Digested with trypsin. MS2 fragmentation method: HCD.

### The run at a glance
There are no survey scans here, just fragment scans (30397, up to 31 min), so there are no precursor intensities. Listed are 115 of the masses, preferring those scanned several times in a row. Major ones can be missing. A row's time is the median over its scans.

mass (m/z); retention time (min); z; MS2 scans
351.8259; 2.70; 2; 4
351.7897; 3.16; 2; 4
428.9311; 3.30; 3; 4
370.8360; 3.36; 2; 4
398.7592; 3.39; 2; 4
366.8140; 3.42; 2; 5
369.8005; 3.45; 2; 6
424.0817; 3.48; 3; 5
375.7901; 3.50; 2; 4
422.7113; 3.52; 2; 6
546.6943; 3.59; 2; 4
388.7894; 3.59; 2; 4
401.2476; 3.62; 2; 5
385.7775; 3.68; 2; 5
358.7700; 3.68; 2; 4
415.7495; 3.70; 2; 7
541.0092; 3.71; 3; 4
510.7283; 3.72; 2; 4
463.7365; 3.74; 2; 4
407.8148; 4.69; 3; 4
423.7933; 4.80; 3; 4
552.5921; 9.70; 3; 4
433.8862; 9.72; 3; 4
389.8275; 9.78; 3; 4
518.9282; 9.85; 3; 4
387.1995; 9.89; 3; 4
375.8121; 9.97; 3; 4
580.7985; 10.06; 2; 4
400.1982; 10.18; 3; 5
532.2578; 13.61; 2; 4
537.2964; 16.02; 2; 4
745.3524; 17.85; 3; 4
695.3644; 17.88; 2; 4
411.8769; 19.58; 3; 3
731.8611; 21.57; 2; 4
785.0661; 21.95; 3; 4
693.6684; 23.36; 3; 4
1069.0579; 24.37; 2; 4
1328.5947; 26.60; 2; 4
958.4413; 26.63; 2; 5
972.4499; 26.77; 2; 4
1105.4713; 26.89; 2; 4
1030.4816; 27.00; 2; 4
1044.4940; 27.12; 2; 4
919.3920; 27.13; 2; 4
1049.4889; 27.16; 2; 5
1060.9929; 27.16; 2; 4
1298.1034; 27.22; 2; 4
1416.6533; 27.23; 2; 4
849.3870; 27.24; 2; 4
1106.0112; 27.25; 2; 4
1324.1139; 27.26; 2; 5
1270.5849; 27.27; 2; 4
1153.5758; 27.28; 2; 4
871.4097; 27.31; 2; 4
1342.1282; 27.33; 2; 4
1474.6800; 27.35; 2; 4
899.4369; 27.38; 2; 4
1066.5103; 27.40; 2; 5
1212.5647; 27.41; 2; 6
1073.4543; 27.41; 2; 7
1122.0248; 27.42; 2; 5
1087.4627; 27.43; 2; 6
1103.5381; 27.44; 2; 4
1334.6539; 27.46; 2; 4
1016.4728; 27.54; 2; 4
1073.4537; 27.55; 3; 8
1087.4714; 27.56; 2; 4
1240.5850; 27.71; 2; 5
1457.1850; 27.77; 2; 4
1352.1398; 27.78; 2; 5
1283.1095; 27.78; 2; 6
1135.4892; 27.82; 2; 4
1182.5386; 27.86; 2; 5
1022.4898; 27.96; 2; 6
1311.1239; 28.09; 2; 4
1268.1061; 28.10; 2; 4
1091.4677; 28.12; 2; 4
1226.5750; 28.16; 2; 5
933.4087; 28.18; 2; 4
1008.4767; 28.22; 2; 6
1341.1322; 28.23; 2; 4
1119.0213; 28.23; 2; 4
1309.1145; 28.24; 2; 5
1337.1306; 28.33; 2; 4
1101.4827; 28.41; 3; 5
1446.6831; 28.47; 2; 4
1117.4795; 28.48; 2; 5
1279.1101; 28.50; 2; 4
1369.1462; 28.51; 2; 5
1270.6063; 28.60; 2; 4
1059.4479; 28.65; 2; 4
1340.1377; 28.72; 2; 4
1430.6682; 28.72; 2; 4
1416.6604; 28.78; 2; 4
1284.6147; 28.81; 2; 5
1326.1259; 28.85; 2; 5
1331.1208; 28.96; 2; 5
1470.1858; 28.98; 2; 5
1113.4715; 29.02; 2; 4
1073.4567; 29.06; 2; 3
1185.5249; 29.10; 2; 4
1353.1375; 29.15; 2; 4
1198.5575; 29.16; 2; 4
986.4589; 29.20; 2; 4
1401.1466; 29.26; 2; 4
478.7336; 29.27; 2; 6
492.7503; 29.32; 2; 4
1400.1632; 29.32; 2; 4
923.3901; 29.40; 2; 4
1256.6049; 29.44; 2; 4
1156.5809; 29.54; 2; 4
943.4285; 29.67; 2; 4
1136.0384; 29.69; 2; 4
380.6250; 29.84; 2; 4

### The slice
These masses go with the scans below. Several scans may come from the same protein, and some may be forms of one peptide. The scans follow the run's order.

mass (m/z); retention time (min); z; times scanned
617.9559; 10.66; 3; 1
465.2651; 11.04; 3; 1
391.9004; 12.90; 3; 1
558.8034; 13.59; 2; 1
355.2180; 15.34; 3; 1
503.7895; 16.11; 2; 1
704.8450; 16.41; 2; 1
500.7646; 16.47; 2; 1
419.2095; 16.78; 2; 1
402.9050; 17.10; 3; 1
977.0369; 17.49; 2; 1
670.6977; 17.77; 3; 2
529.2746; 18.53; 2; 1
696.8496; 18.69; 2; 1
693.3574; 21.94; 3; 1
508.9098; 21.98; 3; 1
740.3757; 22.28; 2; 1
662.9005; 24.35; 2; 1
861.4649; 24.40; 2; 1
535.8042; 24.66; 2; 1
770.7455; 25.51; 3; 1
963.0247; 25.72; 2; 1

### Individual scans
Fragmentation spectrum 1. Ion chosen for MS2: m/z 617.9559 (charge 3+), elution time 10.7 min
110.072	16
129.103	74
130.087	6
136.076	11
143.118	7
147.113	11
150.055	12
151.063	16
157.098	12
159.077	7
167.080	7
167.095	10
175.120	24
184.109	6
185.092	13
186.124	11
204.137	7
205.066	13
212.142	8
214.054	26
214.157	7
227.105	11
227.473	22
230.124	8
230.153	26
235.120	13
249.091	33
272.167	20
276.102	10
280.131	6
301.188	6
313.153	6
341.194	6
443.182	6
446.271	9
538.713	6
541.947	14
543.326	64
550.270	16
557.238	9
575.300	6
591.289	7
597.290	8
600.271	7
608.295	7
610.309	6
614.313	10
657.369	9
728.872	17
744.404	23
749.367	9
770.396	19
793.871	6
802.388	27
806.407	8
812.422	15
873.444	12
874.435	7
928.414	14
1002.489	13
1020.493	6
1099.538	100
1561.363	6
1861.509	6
Possible sequences:
#1 TM[Oxidation]M[Oxidation]GATKPEESNPGTIR, high
Matched peaks:
  175.120 y1 +R
  446.271 y4 +GTI
  543.326 y5 +P
  272.167 y5 2+
  657.369 y6 +N
  744.404 y7 +S
  873.444 y8 +E
  1002.489 y9 +E
  1099.538 y10 +P
  550.270 y10 2+
  614.313 y11 2+ +K
  728.872 y14 2+ +GAT
  802.388 y15 2+ +M[Oxidation]
  249.091 b2 +TM[Oxidation]
  186.124 y3-H2O 2+
  770.396 y15-CH4SO 2+
  793.871 y15-NH3 2+
  185.092 b2-CH4SO
  159.077 GT internal
  205.066 M[Oxidation]G internal
  227.105 PE internal
  276.102 M[Oxidation]GA internal
  301.188 ATK internal

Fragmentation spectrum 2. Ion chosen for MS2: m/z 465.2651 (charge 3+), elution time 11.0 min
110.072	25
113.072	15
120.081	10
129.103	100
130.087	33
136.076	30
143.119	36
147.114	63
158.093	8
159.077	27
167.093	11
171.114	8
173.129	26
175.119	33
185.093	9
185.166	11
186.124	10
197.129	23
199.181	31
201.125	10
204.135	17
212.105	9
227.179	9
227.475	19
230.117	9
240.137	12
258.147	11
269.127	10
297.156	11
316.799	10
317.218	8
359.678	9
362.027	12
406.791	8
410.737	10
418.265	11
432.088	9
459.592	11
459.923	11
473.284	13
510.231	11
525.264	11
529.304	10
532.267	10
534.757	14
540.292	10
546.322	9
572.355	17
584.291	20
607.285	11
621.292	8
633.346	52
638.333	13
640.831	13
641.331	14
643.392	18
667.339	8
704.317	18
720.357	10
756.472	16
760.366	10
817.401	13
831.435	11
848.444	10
Possible sequences:
#1 KSVH[Carbamidomethyl]EPLQTGIK, low
#2 KSVHE[Carbamidomethyl]PLQTGIK, very low
Matched peaks, taking the likeliest candidate:
  147.114 y1 +K
  317.218 y3 +GI
  418.265 y4 +T
  546.322 y5 +Q
  756.472 y7 +PL
  540.292 y9 2+ +H[Carbamidomethyl]E
  633.346 y11 2+ +SV
  638.333 b5
  129.103 y1-H2O
  130.087 y1-NH3
  201.125 y4-NH3 2+
  529.304 y5-NH3
  621.292 b5-NH3
  359.678 b6-NH3 2+
  831.435 b7-NH3
  459.592 precursor-NH3 3+
  510.231 SVH[Carbamidomethyl]E internal
  110.072 H immonium
  459.923 precursor-NH3 3+ iso1

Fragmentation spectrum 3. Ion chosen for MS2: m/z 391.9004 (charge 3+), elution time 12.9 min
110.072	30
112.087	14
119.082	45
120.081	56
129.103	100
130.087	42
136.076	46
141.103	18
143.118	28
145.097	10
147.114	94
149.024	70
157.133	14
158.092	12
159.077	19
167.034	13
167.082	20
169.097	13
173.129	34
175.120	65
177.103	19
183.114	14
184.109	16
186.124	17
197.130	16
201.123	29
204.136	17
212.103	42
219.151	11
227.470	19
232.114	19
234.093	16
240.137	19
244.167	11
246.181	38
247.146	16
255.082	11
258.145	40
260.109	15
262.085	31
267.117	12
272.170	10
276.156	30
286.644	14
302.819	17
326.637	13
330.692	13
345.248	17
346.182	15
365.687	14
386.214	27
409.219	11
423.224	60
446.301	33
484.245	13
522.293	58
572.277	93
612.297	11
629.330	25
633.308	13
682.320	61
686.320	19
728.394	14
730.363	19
Possible sequences:
#1 KELGSNVTVVK, high
Matched peaks:
  147.114 y1 +K
  246.181 y2 +V
  345.248 y3 +V
  173.129 y3 2+
  446.301 y4 +T
  258.145 b2 +KE
  629.330 b6
  728.394 b7 +V
  129.103 y1-H2O
  130.087 y1-NH3
  240.137 b2-H2O
  612.297 b6-NH3

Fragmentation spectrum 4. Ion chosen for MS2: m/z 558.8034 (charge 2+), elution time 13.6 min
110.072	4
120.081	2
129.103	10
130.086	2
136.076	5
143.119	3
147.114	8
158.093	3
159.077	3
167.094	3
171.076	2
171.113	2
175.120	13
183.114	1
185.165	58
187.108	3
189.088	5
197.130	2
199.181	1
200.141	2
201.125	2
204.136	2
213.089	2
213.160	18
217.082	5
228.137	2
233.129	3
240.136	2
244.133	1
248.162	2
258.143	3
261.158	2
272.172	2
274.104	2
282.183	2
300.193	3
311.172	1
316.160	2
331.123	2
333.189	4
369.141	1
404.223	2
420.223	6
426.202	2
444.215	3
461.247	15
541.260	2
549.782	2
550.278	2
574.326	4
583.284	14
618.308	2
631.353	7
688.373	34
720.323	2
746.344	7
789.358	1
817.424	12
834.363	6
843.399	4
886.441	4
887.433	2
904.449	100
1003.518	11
Possible sequences:
#1 IVSEGGIGAGTR, high
Matched peaks:
  175.120 y1 +R
  333.189 y3 +GT
  404.223 y4 +A
  461.247 y5 +G
  574.326 y6 +I
  631.353 y7 +G
  688.373 y8 +G
  817.424 y9 +E
  904.449 y10 +S
  1003.518 y11 +V
  213.160 b2 +IV
  300.193 b3 +S
  158.093 y1-NH3
  316.160 y3-NH3
  886.441 y10-H2O
  282.183 b3-H2O
  185.165 a2
  143.119 GI-CO internal
  159.077 GT internal
  171.113 GI internal
  187.108 VS internal
  189.088 SE-CO internal
  217.082 SE internal
  228.137 GGI internal
  274.104 SEG internal
  331.123 SEGG internal
Likely co-fragmented peptide: KFEEEGNPYYSSAR (3+), giving y4 420.223, y5 583.284, b6 720.323, y6 746.344, b7 834.363, y7 843.399

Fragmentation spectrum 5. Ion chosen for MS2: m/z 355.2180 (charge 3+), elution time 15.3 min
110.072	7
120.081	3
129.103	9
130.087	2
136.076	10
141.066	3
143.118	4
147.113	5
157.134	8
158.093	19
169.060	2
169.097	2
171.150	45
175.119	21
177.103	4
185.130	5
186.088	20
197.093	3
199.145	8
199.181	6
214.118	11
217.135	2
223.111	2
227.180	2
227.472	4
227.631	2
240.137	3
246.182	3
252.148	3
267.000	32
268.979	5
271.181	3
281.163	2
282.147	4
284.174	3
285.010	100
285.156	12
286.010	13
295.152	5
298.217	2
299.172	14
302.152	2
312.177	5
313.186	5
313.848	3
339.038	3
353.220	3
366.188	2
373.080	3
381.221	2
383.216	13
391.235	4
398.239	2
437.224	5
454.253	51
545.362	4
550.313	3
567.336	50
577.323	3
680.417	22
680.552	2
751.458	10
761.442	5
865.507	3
Possible sequences:
#1 VVNALIAAHR, high
Matched peaks:
  175.119 y1 +R
  312.177 y2 +H
  383.216 y3 +A
  454.253 y4 +A
  227.631 y4 2+
  567.336 y5 +I
  284.174 y5 2+
  680.417 y6 +L
  751.458 y7 +A
  865.507 y8 +N
  199.145 b2 +VV
  313.186 b3 +N
  158.093 y1-NH3
  295.152 y2-NH3
  366.188 y3-NH3
  437.224 y4-NH3
  550.313 y5-NH3
  171.150 a2
  157.134 AL-CO internal
  185.130 AL internal
  186.088 NA internal
  214.118 VN internal
  285.156 VNA internal
  299.172 NAL internal
  398.239 VNAL internal
  110.072 H immonium

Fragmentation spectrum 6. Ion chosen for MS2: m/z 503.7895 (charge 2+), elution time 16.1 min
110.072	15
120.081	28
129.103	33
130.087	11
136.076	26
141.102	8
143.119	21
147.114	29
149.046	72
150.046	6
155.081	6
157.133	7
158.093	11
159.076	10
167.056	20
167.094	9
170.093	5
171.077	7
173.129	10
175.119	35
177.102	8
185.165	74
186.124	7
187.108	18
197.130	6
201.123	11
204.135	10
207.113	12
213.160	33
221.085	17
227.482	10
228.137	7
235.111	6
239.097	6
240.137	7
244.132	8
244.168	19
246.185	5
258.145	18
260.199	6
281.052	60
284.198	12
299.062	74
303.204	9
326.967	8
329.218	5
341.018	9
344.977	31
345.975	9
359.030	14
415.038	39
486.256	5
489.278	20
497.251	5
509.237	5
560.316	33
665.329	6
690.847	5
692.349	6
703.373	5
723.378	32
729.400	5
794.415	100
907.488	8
Possible sequences:
#1 VIAYAGVASR, high
Matched peaks:
  175.119 y1 +R
  489.278 y5
  560.316 y6 +A
  723.378 y7 +Y
  794.415 y8 +A
  213.160 b2 +VI
  284.198 b3 +A
  158.093 y1-NH3
  185.165 a2
  228.137 AGV internal
  240.137 VAS-H2O internal
  258.145 VAS internal
  136.076 Y immonium

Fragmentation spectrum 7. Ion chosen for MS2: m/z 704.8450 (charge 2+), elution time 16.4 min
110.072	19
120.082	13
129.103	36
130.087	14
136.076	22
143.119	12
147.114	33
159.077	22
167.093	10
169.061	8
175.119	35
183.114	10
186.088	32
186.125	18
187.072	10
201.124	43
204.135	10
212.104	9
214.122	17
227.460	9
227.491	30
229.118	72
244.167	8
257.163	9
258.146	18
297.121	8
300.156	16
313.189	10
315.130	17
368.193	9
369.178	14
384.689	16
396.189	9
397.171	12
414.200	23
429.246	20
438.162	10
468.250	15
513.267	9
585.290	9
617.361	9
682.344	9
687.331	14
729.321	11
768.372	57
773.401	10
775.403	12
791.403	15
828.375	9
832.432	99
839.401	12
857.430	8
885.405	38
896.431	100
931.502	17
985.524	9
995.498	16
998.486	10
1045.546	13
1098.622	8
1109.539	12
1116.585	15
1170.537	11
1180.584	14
Possible sequences:
#1 VEANVGAPM[Oxidation]VSYR, high
Matched peaks:
  175.119 y1 +R
  768.372 y6
  384.689 y6 2+
  839.401 y7 +A
  896.431 y8 +G
  995.498 y9 +V
  1109.539 y10 +N
  1180.584 y11 +A
  229.118 b2 +VE
  300.156 b3 +A
  414.200 b4 +N
  513.267 b5 +V
  885.405 b9
  832.432 y8-CH4SO
  931.502 y9-CH4SO
  1045.546 y10-CH4SO
  1116.585 y11-CH4SO
  396.189 b4-H2O
  397.171 b4-NH3
  201.124 a2
  186.088 AN internal
  297.121 EAN-H2O internal
  315.130 EAN internal
  136.076 Y immonium

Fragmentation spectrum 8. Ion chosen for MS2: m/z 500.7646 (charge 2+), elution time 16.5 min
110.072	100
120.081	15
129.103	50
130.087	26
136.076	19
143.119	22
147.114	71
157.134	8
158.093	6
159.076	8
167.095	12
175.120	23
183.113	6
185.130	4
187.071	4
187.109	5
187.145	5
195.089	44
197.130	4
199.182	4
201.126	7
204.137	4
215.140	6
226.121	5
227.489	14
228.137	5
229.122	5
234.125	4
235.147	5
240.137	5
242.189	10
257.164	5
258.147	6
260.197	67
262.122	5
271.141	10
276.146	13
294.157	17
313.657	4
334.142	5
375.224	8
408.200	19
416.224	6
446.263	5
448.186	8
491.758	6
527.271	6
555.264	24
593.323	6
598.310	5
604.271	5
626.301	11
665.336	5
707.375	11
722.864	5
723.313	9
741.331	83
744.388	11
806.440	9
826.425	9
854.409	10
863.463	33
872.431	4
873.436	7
Possible sequences:
#1 HGVNFADLK, high
Matched peaks:
  147.114 y1 +K
  260.197 y2 +L
  375.224 y3 +D
  446.263 y4 +A
  593.323 y5 +F
  707.375 y6 +N
  806.440 y7 +V
  863.463 y8 +G
  195.089 b2 +HG
  294.157 b3 +V
  408.200 b4 +N
  555.264 b5 +F
  626.301 b6 +A
  313.657 b6 2+
  741.331 b7 +D
  854.409 b8 +L
  129.103 y1-H2O
  130.087 y1-NH3
  242.189 y2-H2O
  276.146 b3-H2O
  723.313 b7-H2O
  167.095 a2
  527.271 a5
  598.310 a6
  826.425 a8
  491.758 precursor-H2O 2+
  159.076 AD-CO internal
  187.071 AD internal
  271.141 GVN internal
  334.142 FAD internal
  448.186 NFAD internal
  110.072 H immonium
  120.081 F immonium

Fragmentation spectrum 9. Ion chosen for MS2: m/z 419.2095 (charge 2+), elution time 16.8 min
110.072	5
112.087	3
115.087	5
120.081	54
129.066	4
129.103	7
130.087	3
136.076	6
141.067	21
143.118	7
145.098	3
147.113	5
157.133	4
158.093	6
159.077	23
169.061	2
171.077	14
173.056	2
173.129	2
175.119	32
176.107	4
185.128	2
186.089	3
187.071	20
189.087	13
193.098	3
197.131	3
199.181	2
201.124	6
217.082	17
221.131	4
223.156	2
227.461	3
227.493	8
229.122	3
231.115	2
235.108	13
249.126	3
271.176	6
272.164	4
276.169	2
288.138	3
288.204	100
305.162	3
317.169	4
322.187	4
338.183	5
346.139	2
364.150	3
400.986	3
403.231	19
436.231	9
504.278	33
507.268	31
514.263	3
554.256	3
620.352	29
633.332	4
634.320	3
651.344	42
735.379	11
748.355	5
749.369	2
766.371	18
Possible sequences:
#1 ADFTDIR, high
Matched peaks:
  175.119 y1 +R
  288.204 y2 +I
  403.231 y3 +D
  504.278 y4 +T
  651.344 y5 +F
  766.371 y6 +D
  187.071 b2 +AD
  158.093 y1-NH3
  271.176 y2-NH3
  633.332 y5-H2O
  634.320 y5-NH3
  317.169 y5-H2O 2+
  748.355 y6-H2O
  169.061 b2-H2O
  159.077 a2
  189.087 TD-CO internal
  217.082 TD internal
  346.139 DFT-H2O internal
  364.150 DFT internal
  112.087 R-NH3 immonium
  120.081 F immonium

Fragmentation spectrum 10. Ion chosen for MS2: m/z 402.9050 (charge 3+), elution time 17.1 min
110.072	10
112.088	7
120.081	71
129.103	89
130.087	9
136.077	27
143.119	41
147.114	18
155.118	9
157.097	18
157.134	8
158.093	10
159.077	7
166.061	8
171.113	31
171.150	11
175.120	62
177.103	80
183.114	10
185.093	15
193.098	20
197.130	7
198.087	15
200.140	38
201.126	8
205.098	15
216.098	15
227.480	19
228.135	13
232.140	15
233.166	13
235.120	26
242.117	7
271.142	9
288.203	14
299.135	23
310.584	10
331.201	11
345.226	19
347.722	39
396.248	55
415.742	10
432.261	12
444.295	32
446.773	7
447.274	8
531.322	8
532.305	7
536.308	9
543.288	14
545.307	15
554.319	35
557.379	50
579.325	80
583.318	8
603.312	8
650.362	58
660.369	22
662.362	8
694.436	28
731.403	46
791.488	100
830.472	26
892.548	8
Possible sequences:
#1 VGGTTPHLVLGR, high
Matched peaks:
  175.120 y1 +R
  232.140 y2 +G
  345.226 y3 +L
  444.295 y4 +V
  557.379 y5 +L
  694.436 y6 +H
  347.722 y6 2+
  791.488 y7 +P
  396.248 y7 2+
  446.773 y8 2+ +T
  554.319 y11 2+ +GGT
  157.097 b2 +VG
  158.093 y1-NH3
  129.103 a2
  198.087 GGT-H2O internal
  216.098 GGT internal
  447.274 PHLV internal
  110.072 H immonium
  112.088 R-NH3 immonium

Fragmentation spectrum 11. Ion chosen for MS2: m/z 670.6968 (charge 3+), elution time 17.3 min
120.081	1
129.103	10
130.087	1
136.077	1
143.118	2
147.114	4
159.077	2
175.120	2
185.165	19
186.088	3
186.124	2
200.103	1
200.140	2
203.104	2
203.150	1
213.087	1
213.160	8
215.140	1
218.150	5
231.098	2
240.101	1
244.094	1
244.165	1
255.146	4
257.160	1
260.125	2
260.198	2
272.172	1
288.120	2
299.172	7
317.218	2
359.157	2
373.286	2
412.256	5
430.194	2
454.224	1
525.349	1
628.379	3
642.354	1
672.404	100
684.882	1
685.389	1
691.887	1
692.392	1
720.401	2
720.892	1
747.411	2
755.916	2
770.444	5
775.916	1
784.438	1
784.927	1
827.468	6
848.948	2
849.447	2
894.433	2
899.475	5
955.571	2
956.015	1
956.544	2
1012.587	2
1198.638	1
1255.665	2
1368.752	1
Possible sequences:
#1 VLTEQALNEGKPE[Carbamidomethyl]NIVAK, low
#2 VLTEQALNEGK[Carbamidomethyl]PENIVAK, very low
#3 VLTEQALNE[Carbamidomethyl]GKPENIVAK, very low
Matched peaks, taking the likeliest candidate:
  147.114 y1 +K
  218.150 y2 +A
  317.218 y3 +V
  827.468 y7
  955.571 y8 +K
  1012.587 y9 +G
  1255.665 y11 +NE
  1368.752 y12 +L
  684.882 y12 2+
  720.401 y13 2+ +A
  784.438 y14 2+ +Q
  848.948 y15 2+ +E
  899.475 y16 2+ +T
  956.015 y17 2+ +L
  213.160 b2 +VL
  642.354 b6
  129.103 y1-H2O
  130.087 y1-NH3
  200.140 y2-H2O
  775.916 y14-NH3 2+
  185.165 a2
  299.172 ALN internal
  359.157 TEQ internal
  430.194 TEQA internal
  685.389 y12 2+ iso1
  849.447 y15 2+ iso1

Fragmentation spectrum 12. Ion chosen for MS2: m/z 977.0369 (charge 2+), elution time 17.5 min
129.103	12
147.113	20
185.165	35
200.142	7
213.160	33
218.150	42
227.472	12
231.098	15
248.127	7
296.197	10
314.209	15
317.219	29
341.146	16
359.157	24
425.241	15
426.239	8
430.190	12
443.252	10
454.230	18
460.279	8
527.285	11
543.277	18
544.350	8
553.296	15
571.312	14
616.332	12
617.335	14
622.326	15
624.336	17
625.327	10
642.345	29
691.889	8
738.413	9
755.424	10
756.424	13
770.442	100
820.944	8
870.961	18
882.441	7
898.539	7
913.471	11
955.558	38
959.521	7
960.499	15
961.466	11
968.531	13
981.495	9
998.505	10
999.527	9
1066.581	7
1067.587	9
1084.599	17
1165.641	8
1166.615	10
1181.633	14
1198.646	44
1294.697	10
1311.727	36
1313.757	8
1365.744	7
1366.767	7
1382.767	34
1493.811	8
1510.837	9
Possible sequences:
#1 VLTEQALNEGKPENIVAK, high
Matched peaks:
  147.113 y1 +K
  218.150 y2 +A
  317.219 y3 +V
  544.350 y5 +NI
  770.442 y7 +PE
  898.539 y8 +K
  955.558 y9 +G
  1084.599 y10 +E
  1198.646 y11 +N
  1311.727 y12 +L
  1382.767 y13 +A
  691.889 y13 2+
  1510.837 y14 +Q
  870.961 y16 2+ +TE
  213.160 b2 +VL
  314.209 b3 +T
  443.252 b4 +E
  571.312 b5 +Q
  642.345 b6 +A
  755.424 b7 +L
  129.103 y1-H2O
  1066.581 y10-H2O
  1067.587 y10-NH3
  1294.697 y12-NH3
  1365.744 y13-NH3
  1493.811 y14-NH3
  296.197 b3-H2O
  425.241 b4-H2O
  553.296 b5-H2O
  624.336 b6-H2O
  625.327 b6-NH3
  738.413 b7-NH3
  981.495 b9-NH3
  1166.615 b11-NH3
  185.165 a2
  968.531 precursor-NH3 2+
  231.098 TE internal
  341.146 PEN internal
  359.157 TEQ internal
  454.230 PENI internal

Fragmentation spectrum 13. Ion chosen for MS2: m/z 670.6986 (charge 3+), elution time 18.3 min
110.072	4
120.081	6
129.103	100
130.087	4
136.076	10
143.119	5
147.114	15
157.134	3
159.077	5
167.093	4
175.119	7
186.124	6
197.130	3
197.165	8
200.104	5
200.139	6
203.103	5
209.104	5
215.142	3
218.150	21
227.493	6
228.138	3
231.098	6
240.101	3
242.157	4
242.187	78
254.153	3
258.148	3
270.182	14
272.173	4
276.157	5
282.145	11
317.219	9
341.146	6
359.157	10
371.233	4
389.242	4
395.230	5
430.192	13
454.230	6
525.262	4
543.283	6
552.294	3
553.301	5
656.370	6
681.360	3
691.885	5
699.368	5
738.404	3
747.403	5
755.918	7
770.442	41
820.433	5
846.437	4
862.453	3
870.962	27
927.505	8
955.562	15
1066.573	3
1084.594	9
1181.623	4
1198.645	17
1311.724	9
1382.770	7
Compared with scan 12, this peptide measures about 57.01 Da heavier. The peaks in common include scan 12's y7, y9, y10, y11, y12, y13, y13 2+ and y16 2+. Shifted by that mass: that scan's b2 to 270.182, b3 to 371.233, b6 to 699.368.
Possible sequences:
#1 [Carbamidomethyl]-VLTEQALNEGKPENIVAK, fairly high
Matched peaks:
  147.114 y1 +K
  218.150 y2 +A
  317.219 y3 +V
  770.442 y7
  955.562 y9 +GK
  1084.594 y10 +E
  1198.645 y11 +N
  1311.724 y12 +L
  656.370 y12 2+
  1382.770 y13 +A
  691.885 y13 2+
  755.918 y14 2+ +Q
  820.433 y15 2+ +E
  870.962 y16 2+ +T
  927.505 y17 2+ +L
  270.182 b2 +[Carbamidomethyl]-VL
  371.233 b3 +T
  699.368 b6 +EQA
  130.087 y1-NH3
  200.139 y2-H2O
  1181.623 y11-NH3
  747.403 y14-NH3 2+
  862.453 y16-NH3 2+
  681.360 b6-H2O
  129.103 a1
  242.187 a2
  186.124 GK internal
  197.130 LT-H2O internal
  200.104 QA internal
  203.103 TE-CO internal
  215.142 LT internal
  231.098 TE internal
  341.146 PEN internal
  359.157 TEQ internal
  430.192 TEQA internal
  454.230 PENI internal
  553.301 PENIV internal

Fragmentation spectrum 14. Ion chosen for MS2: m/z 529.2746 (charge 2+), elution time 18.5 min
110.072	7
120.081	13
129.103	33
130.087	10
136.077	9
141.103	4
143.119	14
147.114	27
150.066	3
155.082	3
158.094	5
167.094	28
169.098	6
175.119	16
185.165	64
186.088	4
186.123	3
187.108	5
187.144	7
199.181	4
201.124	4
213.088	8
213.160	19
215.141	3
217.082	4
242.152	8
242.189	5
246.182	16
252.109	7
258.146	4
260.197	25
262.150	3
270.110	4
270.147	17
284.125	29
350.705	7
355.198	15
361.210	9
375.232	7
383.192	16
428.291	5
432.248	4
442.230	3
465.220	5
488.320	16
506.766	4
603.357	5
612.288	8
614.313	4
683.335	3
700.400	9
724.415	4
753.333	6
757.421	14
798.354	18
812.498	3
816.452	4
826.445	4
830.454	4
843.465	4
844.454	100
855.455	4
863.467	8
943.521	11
Possible sequences:
#1 [Carbamidomethyl]-HGVNFADLK, low
#2 H[Carbamidomethyl]GVNFADLK, low
Matched peaks, taking the likeliest candidate:
  147.114 y1 +K
  260.197 y2 +L
  863.467 y8
  252.109 b2 +[Carbamidomethyl]-HG
  465.220 b4 +VN
  612.288 b5 +F
  683.335 b6 +A
  798.354 b7 +D
  129.103 y1-H2O
  130.087 y1-NH3
  242.189 y2-H2O
  167.094 a1
  110.072 H immonium
  120.081 F immonium

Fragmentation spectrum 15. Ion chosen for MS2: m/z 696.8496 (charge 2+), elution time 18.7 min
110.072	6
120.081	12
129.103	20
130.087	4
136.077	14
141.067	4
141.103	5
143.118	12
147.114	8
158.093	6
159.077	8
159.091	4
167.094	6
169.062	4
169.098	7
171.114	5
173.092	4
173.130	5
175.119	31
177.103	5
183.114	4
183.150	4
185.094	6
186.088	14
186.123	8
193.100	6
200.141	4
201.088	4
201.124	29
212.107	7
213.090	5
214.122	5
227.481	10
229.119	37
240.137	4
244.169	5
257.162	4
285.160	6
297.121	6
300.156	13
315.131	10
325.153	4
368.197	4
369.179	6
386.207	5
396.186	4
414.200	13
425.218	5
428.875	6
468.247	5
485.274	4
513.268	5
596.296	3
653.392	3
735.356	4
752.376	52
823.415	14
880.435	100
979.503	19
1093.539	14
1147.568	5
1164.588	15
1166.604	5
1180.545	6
Relative to scan 7, the neutral mass is about 15.99 Da lighter. Recurring here: scan 7's b2, b3, b4, b5 and y1. Shifted by that mass: scan 7's y6 to 752.376, y7 to 823.415, y8 to 880.435, y9 to 979.503, y10 to 1093.539.
Possible sequences:
#1 VEANVGAPMVSYR, high
Matched peaks:
  175.119 y1 +R
  425.218 y3 +SY
  752.376 y6 +PMV
  823.415 y7 +A
  880.435 y8 +G
  979.503 y9 +V
  1093.539 y10 +N
  1164.588 y11 +A
  229.119 b2 +VE
  300.156 b3 +A
  414.200 b4 +N
  513.268 b5 +V
  158.093 y1-NH3
  735.356 y6-NH3
  1147.568 y11-NH3
  396.186 b4-H2O
  201.124 a2
  386.207 a4
  485.274 a5
  141.103 AP-CO internal
  169.098 AP internal
  173.092 EA-CO internal
  186.088 AN internal
  201.088 EA internal
  297.121 EAN-H2O internal
  315.131 EAN internal
  136.077 Y immonium

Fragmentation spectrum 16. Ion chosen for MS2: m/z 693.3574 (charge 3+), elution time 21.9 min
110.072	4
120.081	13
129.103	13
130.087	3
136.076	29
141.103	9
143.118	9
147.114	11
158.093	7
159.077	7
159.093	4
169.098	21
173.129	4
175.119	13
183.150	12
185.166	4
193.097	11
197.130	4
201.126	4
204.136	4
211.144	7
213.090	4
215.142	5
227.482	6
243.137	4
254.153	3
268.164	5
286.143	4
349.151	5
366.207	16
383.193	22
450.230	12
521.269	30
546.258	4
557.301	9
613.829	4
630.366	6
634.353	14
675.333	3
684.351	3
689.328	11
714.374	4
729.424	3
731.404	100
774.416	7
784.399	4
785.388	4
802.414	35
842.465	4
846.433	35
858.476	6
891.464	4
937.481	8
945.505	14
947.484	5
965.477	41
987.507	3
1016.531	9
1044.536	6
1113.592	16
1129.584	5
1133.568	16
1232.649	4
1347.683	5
Possible sequences:
#1 [Carbamyl]-KLSEMGIYPAVDPLASTSR, very low
Matched peaks:
  175.119 y1 +R
  450.230 y4 +STS
  521.269 y5 +A
  634.353 y6 +L
  731.404 y7 +P
  366.207 y7 2+
  846.433 y8 +D
  945.505 y9 +V
  1016.531 y10 +A
  1113.592 y11 +P
  557.301 y11 2+
  689.328 b6
  802.414 b7 +I
  965.477 b8 +Y
  1133.568 b10 +PA
  158.093 y1-NH3
  714.374 y7-NH3
  268.164 b2-NH3
  784.399 b7-H2O
  785.388 b7-NH3
  774.416 a7
  937.481 a8
  141.103 PA-CO internal
  159.077 AS internal
  169.098 PA internal
  173.129 LS-CO internal
  183.150 PL-CO internal
  201.126 LS internal
  211.144 PL internal
  383.193 PAVD internal
  136.076 Y immonium

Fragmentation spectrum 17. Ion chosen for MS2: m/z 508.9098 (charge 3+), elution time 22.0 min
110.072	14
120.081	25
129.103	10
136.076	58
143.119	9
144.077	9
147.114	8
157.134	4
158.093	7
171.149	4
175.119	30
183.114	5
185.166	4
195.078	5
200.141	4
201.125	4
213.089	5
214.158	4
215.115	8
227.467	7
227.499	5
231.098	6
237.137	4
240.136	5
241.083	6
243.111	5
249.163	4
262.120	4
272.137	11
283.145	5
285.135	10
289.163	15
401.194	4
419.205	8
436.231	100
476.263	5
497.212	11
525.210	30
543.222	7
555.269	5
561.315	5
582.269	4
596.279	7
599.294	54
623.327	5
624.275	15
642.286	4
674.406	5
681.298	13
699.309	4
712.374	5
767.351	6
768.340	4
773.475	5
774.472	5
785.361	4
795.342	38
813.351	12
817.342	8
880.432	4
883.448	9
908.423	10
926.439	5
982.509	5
Possible sequences:
#1 EEFHVGNLYFNR, high
Matched peaks:
  175.119 y1 +R
  289.163 y2 +N
  436.231 y3 +F
  599.294 y4 +Y
  712.374 y5 +L
  883.448 y7 +GN
  982.509 y8 +V
  543.222 b4
  642.286 b5 +V
  699.309 b6 +G
  813.351 b7 +N
  926.439 b8 +L
  158.093 y1-NH3
  272.137 y2-NH3
  419.205 y3-NH3
  582.269 y4-NH3
  241.083 b2-H2O
  525.210 b4-H2O
  624.275 b5-H2O
  681.298 b6-H2O
  795.342 b7-H2O
  908.423 b8-H2O
  231.098 a2
  785.361 a7
  237.137 HV internal
  262.120 FN internal
  285.135 FH internal
  110.072 H immonium
  120.081 F immonium
  136.076 Y immonium

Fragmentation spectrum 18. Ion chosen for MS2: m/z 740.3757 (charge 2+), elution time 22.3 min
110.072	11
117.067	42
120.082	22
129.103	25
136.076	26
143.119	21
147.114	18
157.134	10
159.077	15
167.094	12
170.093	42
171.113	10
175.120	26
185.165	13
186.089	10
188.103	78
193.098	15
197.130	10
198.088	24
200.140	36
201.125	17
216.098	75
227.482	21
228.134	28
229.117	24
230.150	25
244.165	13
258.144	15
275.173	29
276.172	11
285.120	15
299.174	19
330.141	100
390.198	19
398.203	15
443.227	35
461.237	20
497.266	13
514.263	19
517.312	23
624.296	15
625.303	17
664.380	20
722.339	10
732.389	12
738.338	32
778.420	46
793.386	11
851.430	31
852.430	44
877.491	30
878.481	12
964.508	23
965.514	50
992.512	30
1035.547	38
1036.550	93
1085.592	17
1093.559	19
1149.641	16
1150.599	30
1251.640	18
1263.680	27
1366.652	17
Possible sequences:
#1 IDTGTDVNFGALTR, high
Matched peaks:
  175.120 y1 +R
  517.312 y5
  664.380 y6 +F
  778.420 y7 +N
  877.491 y8 +V
  992.512 y9 +D
  1093.559 y10 +T
  1150.599 y11 +G
  1251.640 y12 +T
  1366.652 y13 +D
  229.117 b2 +ID
  201.125 a2
  120.082 F immonium

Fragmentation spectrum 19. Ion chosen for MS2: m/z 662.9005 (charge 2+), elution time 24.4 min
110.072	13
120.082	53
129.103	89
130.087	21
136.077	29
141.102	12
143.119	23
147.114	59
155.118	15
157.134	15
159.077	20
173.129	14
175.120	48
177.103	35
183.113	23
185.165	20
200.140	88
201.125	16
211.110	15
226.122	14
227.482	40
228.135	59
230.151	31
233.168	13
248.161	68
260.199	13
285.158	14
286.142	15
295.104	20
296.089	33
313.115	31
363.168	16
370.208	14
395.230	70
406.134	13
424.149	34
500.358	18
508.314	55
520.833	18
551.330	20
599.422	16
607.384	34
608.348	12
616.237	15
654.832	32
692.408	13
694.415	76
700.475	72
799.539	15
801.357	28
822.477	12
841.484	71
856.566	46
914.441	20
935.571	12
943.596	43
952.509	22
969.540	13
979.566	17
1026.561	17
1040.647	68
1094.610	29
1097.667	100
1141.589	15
Possible sequences:
#1 NLGPSGVTVVIIR, high
Matched peaks:
  175.120 y1 +R
  500.358 y4 +VII
  599.422 y5 +V
  700.475 y6 +T
  799.539 y7 +V
  856.566 y8 +G
  943.596 y9 +S
  1040.647 y10 +P
  520.833 y10 2+
  1097.667 y11 +G
  228.135 b2 +NL
  285.158 b3 +G
  211.110 b2-NH3
  200.140 a2

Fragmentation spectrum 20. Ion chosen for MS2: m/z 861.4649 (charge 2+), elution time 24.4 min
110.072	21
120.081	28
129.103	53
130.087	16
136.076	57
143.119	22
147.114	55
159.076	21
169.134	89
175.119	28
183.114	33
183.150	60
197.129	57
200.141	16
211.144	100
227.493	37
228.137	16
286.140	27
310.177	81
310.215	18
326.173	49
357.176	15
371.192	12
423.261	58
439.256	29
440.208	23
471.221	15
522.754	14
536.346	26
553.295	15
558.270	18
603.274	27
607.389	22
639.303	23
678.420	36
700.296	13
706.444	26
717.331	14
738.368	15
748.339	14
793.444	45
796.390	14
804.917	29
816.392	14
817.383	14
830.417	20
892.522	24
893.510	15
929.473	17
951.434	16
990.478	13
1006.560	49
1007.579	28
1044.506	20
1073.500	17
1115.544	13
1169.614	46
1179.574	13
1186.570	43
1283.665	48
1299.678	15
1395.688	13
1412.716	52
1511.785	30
Possible sequences:
#1 LPVENYNVDAAILYK, high
Matched peaks:
  147.114 y1 +K
  310.177 y2 +Y
  423.261 y3 +L
  536.346 y4 +I
  607.389 y5 +A
  678.420 y6 +A
  793.444 y7 +D
  892.522 y8 +V
  1006.560 y9 +N
  1169.614 y10 +Y
  1283.665 y11 +N
  1511.785 y13 +VE
  804.917 y14 2+ +P
  211.144 b2 +LP
  310.215 b3 +V
  439.256 b4 +E
  553.295 b5 +N
  830.417 b7 +YN
  929.473 b8 +V
  1044.506 b9 +D
  1115.544 b10 +A
  1186.570 b11 +A
  1299.678 b12 +I
  1412.716 b13 +L
  129.103 y1-H2O
  130.087 y1-NH3
  796.390 y14-NH3 2+
  1395.688 b13-NH3
  183.150 a2
  169.134 PV-CO internal
  197.129 PV internal
  286.140 VDA internal
  326.173 PVE internal
  357.176 VDAA internal
  371.192 DAAI internal
  136.076 Y immonium

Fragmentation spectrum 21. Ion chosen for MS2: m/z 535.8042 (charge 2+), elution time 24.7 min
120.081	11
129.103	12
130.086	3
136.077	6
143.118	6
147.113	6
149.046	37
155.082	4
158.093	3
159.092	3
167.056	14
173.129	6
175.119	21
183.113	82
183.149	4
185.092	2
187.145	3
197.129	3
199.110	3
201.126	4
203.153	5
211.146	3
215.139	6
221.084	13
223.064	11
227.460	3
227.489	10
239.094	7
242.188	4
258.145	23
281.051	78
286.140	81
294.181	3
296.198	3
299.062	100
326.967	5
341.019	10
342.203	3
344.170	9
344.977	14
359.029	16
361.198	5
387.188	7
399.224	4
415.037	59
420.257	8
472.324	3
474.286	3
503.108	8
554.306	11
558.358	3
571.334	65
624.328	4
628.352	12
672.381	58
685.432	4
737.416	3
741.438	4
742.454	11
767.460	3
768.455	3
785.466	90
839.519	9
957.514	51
Possible sequences:
#1 LD[Carbamidomethyl]ITPIWR, fairly high
Matched peaks:
  175.119 y1 +R
  361.198 y2 +W
  474.286 y3 +I
  571.334 y4 +P
  672.381 y5 +T
  785.466 y6 +I
  957.514 y7 +D[Carbamidomethyl]
  286.140 b2 +LD[Carbamidomethyl]
  399.224 b3 +I
  158.093 y1-NH3
  344.170 y2-NH3
  554.306 y4-NH3
  767.460 y6-H2O
  258.145 a2
  183.149 PI-CO internal
  187.145 IT-CO internal
  197.129 IT-H2O internal
  199.110 TP internal
  211.146 PI internal
  215.139 IT internal
  387.188 D[Carbamidomethyl]IT internal
  159.092 W immonium

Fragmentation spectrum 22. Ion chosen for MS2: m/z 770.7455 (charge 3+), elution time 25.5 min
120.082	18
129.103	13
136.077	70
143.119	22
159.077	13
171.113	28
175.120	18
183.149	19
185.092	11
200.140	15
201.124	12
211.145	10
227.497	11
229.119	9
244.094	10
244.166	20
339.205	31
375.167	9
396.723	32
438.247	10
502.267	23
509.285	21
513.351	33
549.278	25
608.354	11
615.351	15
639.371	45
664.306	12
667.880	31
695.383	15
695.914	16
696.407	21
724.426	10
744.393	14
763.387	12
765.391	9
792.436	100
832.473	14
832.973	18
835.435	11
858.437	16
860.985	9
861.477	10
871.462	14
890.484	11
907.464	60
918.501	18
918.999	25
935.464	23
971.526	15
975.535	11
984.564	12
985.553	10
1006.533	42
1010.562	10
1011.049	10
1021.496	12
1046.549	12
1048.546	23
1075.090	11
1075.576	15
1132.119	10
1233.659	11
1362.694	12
Possible sequences:
#1 VAYPIQYIENIVDPSVAGHPK, high
Matched peaks:
  244.166 y2 +PK
  438.247 y4 +GH
  509.285 y5 +A
  608.354 y6 +V
  695.383 y7 +S
  792.436 y8 +P
  396.723 y8 2+
  907.464 y9 +D
  1006.533 y10 +V
  1233.659 y12 +NI
  1362.694 y13 +E
  171.113 b2 +VA
  835.435 b7
  129.103 y1-H2O
  143.119 a2
  339.205 PIQ internal
  502.267 YPIQ internal
  549.278 PSVAGH internal
  615.351 PIQYI internal
  744.393 PIQYIE internal
  136.077 Y immonium

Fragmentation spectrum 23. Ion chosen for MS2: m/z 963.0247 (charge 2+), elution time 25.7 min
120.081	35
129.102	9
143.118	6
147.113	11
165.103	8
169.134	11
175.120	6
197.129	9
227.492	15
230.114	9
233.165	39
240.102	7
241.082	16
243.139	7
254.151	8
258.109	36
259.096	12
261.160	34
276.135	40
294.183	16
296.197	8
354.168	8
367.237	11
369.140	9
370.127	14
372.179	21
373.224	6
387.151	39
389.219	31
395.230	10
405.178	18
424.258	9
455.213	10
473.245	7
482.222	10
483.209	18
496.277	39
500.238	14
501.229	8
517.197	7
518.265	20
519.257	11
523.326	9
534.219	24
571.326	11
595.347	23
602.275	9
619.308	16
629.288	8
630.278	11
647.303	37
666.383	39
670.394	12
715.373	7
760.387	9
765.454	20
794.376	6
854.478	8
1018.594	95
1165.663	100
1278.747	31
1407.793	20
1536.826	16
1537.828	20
Possible sequences:
#1 IFQEEIFGPVVAVTTFK, high
Matched peaks:
  147.113 y1 +K
  294.183 y2 +F
  395.230 y3 +T
  496.277 y4 +T
  595.347 y5 +V
  666.383 y6 +A
  765.454 y7 +V
  1018.594 y10 +GPV
  1165.663 y11 +F
  1278.747 y12 +I
  1407.793 y13 +E
  1536.826 y14 +E
  261.160 b2 +IF
  389.219 b3 +Q
  518.265 b4 +E
  647.303 b5 +E
  760.387 b6 +I
  129.102 y1-H2O
  629.288 b5-H2O
  630.278 b5-NH3
  233.165 a2
  619.308 a5
  169.134 PV-CO internal
  197.129 PV internal
  230.114 QE-CO internal
  254.151 GPV internal
  258.109 QE internal
  276.135 FQ internal
  296.197 PVV internal
  354.168 EEI-H2O internal
  367.237 PVVA internal
  369.140 QEE-H2O internal
  372.179 EEI internal
  387.151 QEE internal
  405.178 FQE internal
  500.238 QEEI internal
  534.219 FQEE internal
  120.081 F immonium
  1537.828 y14 iso1

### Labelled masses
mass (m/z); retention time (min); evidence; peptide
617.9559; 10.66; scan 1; TM[Oxidation]M[Oxidation]GATKPEESNPGTIR
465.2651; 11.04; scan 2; KSVH[Carbamidomethyl]EPLQTGIK (only a guess)
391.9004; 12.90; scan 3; KELGSNVTVVK
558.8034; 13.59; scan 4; IVSEGGIGAGTR
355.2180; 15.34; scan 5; VVNALIAAHR
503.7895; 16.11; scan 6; VIAYAGVASR
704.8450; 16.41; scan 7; VEANVGAPM[Oxidation]VSYR
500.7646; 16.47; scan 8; HGVNFADLK
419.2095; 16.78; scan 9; ADFTDIR
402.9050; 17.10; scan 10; VGGTTPHLVLGR
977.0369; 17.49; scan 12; VLTEQALNEGKPENIVAK
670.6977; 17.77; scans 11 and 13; [Carbamidomethyl]-VLTEQALNEGKPENIVAK
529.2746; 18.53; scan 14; [Carbamidomethyl]-HGVNFADLK (site uncertain)
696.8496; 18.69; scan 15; VEANVGAPMVSYR
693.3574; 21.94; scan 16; [Carbamyl]-KLSEMGIYPAVDPLASTSR (only a guess)
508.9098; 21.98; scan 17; EEFHVGNLYFNR
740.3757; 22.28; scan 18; IDTGTDVNFGALTR
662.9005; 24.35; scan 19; NLGPSGVTVVIIR
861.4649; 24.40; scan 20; LPVENYNVDAAILYK
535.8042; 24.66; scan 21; LD[Carbamidomethyl]ITPIWR
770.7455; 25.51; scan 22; VAYPIQYIENIVDPSVAGHPK
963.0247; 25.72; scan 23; IFQEEIFGPVVAVTTFK